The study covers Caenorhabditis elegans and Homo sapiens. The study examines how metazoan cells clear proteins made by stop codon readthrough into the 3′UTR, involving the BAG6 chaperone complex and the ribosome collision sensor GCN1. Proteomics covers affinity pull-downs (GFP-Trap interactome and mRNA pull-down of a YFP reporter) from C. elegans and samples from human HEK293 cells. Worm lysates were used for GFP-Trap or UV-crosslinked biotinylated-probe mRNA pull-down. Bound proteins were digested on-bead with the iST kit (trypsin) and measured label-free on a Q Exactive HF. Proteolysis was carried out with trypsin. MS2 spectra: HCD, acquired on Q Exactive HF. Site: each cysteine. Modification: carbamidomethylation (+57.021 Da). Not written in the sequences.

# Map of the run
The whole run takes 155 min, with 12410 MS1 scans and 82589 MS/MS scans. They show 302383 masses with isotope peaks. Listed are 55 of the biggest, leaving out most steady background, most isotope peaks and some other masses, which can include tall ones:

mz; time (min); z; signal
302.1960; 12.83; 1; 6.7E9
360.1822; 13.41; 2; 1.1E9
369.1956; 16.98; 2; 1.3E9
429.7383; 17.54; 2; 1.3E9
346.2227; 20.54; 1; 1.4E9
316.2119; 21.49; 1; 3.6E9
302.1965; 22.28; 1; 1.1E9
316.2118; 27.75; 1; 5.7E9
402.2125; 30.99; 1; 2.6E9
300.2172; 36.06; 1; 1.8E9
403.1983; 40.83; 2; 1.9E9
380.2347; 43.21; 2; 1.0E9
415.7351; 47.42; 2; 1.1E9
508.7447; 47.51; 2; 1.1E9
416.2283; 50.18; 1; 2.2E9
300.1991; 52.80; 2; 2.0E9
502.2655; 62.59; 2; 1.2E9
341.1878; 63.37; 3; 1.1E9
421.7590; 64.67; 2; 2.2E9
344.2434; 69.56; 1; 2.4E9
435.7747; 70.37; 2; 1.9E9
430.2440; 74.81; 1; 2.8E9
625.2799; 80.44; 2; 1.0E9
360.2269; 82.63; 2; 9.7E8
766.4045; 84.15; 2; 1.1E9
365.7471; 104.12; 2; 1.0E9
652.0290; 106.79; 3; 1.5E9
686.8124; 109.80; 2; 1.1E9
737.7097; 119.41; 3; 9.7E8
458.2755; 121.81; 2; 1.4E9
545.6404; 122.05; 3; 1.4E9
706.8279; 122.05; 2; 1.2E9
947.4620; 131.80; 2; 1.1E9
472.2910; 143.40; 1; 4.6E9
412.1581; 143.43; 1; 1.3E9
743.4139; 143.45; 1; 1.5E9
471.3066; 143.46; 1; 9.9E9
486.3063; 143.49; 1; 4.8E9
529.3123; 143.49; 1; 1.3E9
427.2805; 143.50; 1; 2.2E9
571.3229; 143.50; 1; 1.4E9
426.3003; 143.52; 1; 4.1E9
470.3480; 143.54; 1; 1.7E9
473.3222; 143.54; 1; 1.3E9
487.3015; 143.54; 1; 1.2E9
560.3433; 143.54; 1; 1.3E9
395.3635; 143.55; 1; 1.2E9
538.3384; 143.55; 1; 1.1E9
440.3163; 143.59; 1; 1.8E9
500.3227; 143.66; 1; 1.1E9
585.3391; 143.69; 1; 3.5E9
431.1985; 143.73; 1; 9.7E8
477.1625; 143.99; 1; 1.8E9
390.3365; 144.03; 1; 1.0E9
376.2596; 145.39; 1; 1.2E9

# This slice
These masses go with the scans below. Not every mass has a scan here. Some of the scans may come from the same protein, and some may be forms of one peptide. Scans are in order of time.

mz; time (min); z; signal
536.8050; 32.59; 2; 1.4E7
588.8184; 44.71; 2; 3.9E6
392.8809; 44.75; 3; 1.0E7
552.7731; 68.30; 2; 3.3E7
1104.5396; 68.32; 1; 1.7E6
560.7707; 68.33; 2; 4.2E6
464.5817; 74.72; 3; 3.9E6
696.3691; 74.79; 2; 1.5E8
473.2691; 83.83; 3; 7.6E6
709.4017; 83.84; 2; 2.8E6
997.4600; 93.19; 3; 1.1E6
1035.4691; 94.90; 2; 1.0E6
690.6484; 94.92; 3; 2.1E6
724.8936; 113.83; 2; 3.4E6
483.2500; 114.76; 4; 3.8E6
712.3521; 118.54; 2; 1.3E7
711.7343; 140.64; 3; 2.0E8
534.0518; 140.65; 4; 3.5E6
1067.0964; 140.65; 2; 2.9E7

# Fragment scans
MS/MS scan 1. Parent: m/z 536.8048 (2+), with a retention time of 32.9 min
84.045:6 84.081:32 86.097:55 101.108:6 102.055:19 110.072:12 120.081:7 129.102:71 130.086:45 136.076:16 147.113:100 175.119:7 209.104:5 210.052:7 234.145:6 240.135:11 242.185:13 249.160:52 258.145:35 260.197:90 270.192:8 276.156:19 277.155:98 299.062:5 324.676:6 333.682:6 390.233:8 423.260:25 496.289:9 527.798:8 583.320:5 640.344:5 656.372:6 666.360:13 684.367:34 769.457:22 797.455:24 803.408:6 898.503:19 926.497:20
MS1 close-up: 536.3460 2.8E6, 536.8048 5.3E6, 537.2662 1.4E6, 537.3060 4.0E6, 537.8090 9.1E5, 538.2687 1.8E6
Sequences that fit:
#1 RIPESTLEK (secure)
Marked peaks:
imm(E-H2O)	84.045
imm(K-NH3)	84.081
imm(L/I)	86.097
imm(K)	101.108
imm(E)	102.055
y1-H2O	129.102
y1-NH3	130.086
y1	147.113
b4-NH3 2+	240.135
y2-H2O	258.145
b2	270.192
y2	276.156
b6-H2O 2+	333.682
b4	496.289
parent-H2O 2+	527.798
b5	583.320
a6	656.372
b6-H2O	666.360
b6	684.367
a7	769.457
b7	797.455
y7	803.408
a8	898.503
b8	926.497

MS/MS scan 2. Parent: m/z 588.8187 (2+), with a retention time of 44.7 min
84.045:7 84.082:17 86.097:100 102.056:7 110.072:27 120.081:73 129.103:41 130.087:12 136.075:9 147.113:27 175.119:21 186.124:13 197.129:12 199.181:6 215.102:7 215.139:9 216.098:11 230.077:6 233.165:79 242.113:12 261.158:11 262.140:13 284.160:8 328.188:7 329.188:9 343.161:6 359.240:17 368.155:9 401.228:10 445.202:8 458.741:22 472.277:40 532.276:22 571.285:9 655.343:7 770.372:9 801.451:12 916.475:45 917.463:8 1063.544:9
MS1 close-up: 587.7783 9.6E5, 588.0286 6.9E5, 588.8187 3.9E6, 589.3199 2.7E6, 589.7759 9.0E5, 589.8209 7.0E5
Sequences that fit:
#1 IFN[+0.9840]GSGKPIDK (secure)
Marked peaks:
imm(K-NH3)	84.082
imm(L/I)	86.097
imm(F)	120.081
y1-H2O	129.103
y1-NH3	130.087
y1	147.113
internal-GK	186.124
a2	233.165
b2	261.158
y2	262.140
y8 2+	401.228
y9 2+	458.741
y4	472.277
y10 2+	532.276
y8	801.451
y9	916.475
y10	1063.544

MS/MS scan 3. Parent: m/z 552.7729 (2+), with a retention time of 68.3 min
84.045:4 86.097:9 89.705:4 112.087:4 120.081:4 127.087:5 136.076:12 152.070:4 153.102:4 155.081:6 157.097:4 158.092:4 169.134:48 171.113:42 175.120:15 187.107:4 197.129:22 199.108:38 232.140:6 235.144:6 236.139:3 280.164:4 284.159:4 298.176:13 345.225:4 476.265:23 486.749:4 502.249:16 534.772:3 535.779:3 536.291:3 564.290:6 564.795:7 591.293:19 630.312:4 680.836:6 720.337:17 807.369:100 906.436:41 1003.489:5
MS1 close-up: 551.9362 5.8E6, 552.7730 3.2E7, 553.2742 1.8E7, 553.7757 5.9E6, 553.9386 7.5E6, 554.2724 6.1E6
Sequences that fit:
#1 TPVSEDMLGR (secure)
Marked peaks:
imm(E-H2O)	84.045
imm(L/I)	86.097
imm(R-NH3)	112.087
y1-NH3	158.092
internal-PV-CO	169.134
a2	171.113
y1	175.120
internal-VS	187.107
internal-PV	197.129
b2	199.108
y2	232.140
b3-H2O	280.164
internal-PVS	284.159
b3	298.176
y3	345.225
y4	476.265
y9 2+	502.249
y5	591.293
y6	720.337
y7	807.369
y8	906.436
y9	1003.489

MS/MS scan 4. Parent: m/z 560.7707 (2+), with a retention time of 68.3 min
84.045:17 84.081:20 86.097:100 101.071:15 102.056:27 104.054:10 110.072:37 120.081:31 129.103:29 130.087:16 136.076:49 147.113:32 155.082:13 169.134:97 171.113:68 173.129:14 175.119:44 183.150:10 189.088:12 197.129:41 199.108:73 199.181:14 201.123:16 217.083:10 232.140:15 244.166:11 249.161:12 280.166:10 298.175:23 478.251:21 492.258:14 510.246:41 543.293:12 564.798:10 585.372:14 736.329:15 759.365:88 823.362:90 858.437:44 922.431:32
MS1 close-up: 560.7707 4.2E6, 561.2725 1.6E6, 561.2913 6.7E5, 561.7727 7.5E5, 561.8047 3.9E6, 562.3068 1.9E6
Against scan 3, the neutral mass is about 16.00 Da heavier. The peaks in common include scan 3's b2, b3, y1 and y2. Shifted by that mass, divided by the ion's charge: that scan's y4 to 492.258, y6 to 736.329, y7 to 823.362, y8 to 922.431, y9 2+ to 510.246.
Sequences that fit:
#1 TPVSEDM[+15.9949]LGR (secure)
Marked peaks:
imm(E-H2O)	84.045
imm(L/I)	86.097
imm(E)	102.056
imm(M)	104.054
internal-PV-CO	169.134
a2	171.113
y1	175.119
internal-SE-CO	189.088
internal-PV	197.129
b2	199.108
internal-SE	217.083
y2	232.140
b3-H2O	280.166
b3	298.175
y4	492.258
y9 2+	510.246
y6	736.329
y7-CH4SO	759.365
y7	823.362
y8-CH4SO	858.437
y8	922.431

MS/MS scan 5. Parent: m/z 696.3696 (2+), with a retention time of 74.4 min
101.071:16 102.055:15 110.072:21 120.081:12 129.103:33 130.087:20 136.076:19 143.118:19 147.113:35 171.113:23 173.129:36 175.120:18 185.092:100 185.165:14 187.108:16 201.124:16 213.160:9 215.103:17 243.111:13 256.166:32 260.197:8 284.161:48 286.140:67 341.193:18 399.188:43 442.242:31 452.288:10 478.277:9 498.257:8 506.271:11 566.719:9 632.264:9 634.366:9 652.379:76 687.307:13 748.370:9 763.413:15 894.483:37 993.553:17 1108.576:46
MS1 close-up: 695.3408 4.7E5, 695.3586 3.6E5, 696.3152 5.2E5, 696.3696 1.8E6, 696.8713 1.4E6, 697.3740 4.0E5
Sequences that fit:
#1 [+42.0106]-AAVDVNQPITGHK (secure)
Marked peaks:
imm(Q)	101.071
imm(H)	110.072
y1-H2O	129.103
y1-NH3	130.087
internal-AV-CO	143.118
y1	147.113
internal-AV	171.113
b2	185.092
internal-VD-CO	187.108
internal-VD	215.103
internal-NQ	243.111
a3	256.166
b3	284.161
internal-AVD	286.140
y3	341.193
b4	399.188
y4	442.242
b5	498.257
internal-PITGH	506.271
y6-H2O	634.366
y6	652.379
y7-NH3	763.413
y8	894.483
y9	993.553
b11	1108.576

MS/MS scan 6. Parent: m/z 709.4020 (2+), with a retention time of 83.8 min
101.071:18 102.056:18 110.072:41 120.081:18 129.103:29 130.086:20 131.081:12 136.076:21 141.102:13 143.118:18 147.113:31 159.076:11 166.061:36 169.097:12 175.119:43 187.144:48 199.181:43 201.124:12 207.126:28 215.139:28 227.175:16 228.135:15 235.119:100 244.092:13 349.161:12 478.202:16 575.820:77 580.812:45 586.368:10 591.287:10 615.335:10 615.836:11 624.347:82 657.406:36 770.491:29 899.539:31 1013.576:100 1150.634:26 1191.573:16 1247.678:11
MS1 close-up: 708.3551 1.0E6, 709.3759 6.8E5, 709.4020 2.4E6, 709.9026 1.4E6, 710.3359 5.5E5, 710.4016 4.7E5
Sequences that fit:
#1 GLPHNEIAAQIVR (secure)
Marked peaks:
imm(Q)	101.071
imm(E)	102.056
imm(H)	110.072
a2	143.118
y1	175.119
internal-PH-CO	207.126
internal-PH	235.119
internal-NE	244.092
internal-PHN	349.161
internal-PHNE	478.202
y10 2+	575.820
y5	586.368
internal-PHNEI	591.287
y11-NH3 2+	615.836
y11 2+	624.347
y6	657.406
y7	770.491
y8	899.539
y9	1013.576
y10	1150.634
y11	1247.678

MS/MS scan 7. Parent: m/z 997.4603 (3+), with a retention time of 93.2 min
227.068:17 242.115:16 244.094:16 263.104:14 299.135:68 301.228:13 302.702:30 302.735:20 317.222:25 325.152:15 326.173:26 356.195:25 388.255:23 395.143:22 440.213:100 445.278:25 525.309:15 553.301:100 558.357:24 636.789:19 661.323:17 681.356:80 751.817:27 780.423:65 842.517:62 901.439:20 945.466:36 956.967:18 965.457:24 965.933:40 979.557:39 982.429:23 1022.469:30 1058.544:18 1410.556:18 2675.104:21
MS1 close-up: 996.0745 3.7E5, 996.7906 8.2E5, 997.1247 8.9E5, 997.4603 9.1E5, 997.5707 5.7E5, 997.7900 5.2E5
Sequences that fit:
#1 SAIGEGM[+15.9949]TREDHSDVSNQLYACYAIGK picked at isotope +2 (uncertain)
Marked peaks:
internal-GEG	244.094
y3	317.222
internal-NQL	356.195
y4	388.255
internal-YAC	395.143
b5-H2O	440.213
b14 2+	751.817
b9-H2O	901.439
y8	945.466
b18 2+	965.933
b19 2+	1022.469
y9	1058.544

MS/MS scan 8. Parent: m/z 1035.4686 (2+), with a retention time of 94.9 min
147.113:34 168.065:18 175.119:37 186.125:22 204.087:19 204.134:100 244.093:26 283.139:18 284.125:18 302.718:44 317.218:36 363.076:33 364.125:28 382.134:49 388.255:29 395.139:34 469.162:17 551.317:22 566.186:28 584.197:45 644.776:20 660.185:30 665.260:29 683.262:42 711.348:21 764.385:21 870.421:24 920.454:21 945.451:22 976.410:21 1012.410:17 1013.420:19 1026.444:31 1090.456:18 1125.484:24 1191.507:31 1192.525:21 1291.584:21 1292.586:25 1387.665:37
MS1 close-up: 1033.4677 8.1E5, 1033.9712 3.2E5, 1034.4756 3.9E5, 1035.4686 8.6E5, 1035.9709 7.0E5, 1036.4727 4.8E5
Sequences that fit:
#1 EDHSDVSNQLYACYAIGK (secure)
Marked peaks:
y1	147.113
y2-H2O	186.125
y2	204.134
y3	317.218
b3-H2O	364.125
b3	382.134
y4	388.255
internal-YAC	395.139
b4	469.162
y5	551.317
b5-H2O	566.186
b5	584.197
b11 2+	644.776
b6-H2O	665.260
b6	683.262
y6	711.348
y8	945.451
b10	1125.484
y12	1387.665

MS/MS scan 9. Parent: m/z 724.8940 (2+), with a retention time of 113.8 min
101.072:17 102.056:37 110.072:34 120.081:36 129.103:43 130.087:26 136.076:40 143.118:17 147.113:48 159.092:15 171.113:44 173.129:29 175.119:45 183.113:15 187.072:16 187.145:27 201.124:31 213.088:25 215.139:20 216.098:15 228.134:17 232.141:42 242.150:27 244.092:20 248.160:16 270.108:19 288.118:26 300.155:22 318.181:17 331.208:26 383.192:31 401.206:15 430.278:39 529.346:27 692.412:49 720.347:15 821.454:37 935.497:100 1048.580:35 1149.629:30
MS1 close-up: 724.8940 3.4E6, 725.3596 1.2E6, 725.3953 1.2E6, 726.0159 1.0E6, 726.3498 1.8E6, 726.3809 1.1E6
Sequences that fit:
#1 LGETLNEYVVVGR (secure)
Marked peaks:
imm(E)	102.056
imm(Y)	136.076
a2	143.118
b2	171.113
y1	175.119
internal-GE	187.072
internal-TL-CO	187.145
internal-TL	215.139
internal-NE-CO	216.098
internal-LN	228.134
y2	232.141
internal-NE	244.092
internal-GET-H2O	270.108
internal-GET	288.118
b3	300.155
y3	331.208
b4-H2O	383.192
b4	401.206
y4	430.278
y5	529.346
y6	692.412
y7	821.454
y8	935.497
y9	1048.580
y10	1149.629

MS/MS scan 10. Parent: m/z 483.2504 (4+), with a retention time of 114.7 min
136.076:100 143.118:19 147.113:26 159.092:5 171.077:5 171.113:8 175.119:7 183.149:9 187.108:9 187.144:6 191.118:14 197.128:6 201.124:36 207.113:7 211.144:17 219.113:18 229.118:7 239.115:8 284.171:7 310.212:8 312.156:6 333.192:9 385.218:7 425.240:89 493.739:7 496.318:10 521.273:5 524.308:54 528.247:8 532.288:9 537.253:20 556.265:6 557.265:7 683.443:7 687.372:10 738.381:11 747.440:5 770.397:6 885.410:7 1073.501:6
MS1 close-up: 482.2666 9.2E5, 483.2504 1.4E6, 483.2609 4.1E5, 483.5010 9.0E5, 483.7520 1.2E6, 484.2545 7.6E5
Sequences that fit: unassigned

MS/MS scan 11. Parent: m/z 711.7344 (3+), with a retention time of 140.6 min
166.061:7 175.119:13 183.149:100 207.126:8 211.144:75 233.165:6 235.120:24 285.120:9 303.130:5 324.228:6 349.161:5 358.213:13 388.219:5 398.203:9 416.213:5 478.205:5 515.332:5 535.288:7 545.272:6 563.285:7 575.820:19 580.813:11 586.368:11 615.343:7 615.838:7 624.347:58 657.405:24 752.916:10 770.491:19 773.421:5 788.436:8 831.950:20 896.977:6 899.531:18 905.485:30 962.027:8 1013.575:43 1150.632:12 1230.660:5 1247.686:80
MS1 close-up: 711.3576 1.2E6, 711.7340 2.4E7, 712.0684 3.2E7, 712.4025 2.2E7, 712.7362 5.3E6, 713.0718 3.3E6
Relative to scan 6, the neutral mass is about 715.39 Da heavier. The peaks in common include scan 6's y6, y7, y8, y9, y10, y10 2+, y11 and y11 2+.
Sequences that fit:
#1 IPIFSASGLPHNEIAAQIVR (secure)
Marked peaks:
y1	175.119
a2	183.149
internal-PH-CO	207.126
b2	211.144
internal-PH	235.120
internal-SASG	303.130
b3	324.228
internal-PHN	349.161
internal-PIF	358.213
internal-PHNE	478.205
y4	515.332
y10 2+	575.820
y5	586.368
y11-H2O 2+	615.343
y11-NH3 2+	615.838
y11 2+	624.347
y6	657.405
y14 2+	752.916
y7	770.491
b8	773.421
y15 2+	788.436
y16 2+	831.950
y17-NH3 2+	896.977
y8	899.531
y17 2+	905.485
y18 2+	962.027
y9	1013.575
y10	1150.632
y11-NH3	1230.660
y11	1247.686

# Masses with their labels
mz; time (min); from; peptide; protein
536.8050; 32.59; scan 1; RIPESTLEK; vha-12
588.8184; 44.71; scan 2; IFN[+0.9840]GSGKPIDK; vha-12 (or a close relative)
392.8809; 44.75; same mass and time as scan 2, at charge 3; IFN[+0.9840]GSGKPIDK; vha-12 (or a close relative)
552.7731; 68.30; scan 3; TPVSEDMLGR; vha-12 (or a close relative)
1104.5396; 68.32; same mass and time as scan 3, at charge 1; TPVSEDMLGR; vha-12 (or a close relative)
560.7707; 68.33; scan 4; TPVSEDM[+15.9949]LGR; vha-12 (or a close relative)
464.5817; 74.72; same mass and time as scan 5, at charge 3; [+42.0106]-AAVDVNQPITGHK; vha-12
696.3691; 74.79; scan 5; [+42.0106]-AAVDVNQPITGHK; vha-12
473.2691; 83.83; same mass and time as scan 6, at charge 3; GLPHNEIAAQIVR; vha-12 (or a close relative)
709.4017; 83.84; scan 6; GLPHNEIAAQIVR; vha-12 (or a close relative)
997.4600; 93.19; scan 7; SAIGEGM[+15.9949]TREDHSDVSNQLYACYAIGK picked at isotope +2 (uncertain); vha-12, if the peptide is right
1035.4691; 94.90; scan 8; EDHSDVSNQLYACYAIGK; vha-12
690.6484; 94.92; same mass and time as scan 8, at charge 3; EDHSDVSNQLYACYAIGK; vha-12
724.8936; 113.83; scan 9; LGETLNEYVVVGR; rpl-18A
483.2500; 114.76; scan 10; unlabelled; -
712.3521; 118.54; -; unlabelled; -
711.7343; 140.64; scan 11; IPIFSASGLPHNEIAAQIVR; vha-12
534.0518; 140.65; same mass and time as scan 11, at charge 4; IPIFSASGLPHNEIAAQIVR; vha-12
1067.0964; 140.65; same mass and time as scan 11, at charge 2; IPIFSASGLPHNEIAAQIVR; vha-12

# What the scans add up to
- Scans 1, 2, 3, 4, 5, 6, 8 and 11: 7 peptides of V-type proton ATPase subunit B 1 (vha-12, Q19626). These scans cover residues 2-14, 103-123, 171-190, 393-410 and 474-482 of its 491 residues. 3 of the peptides could also come from a close relative. Scan 7 may belong here too.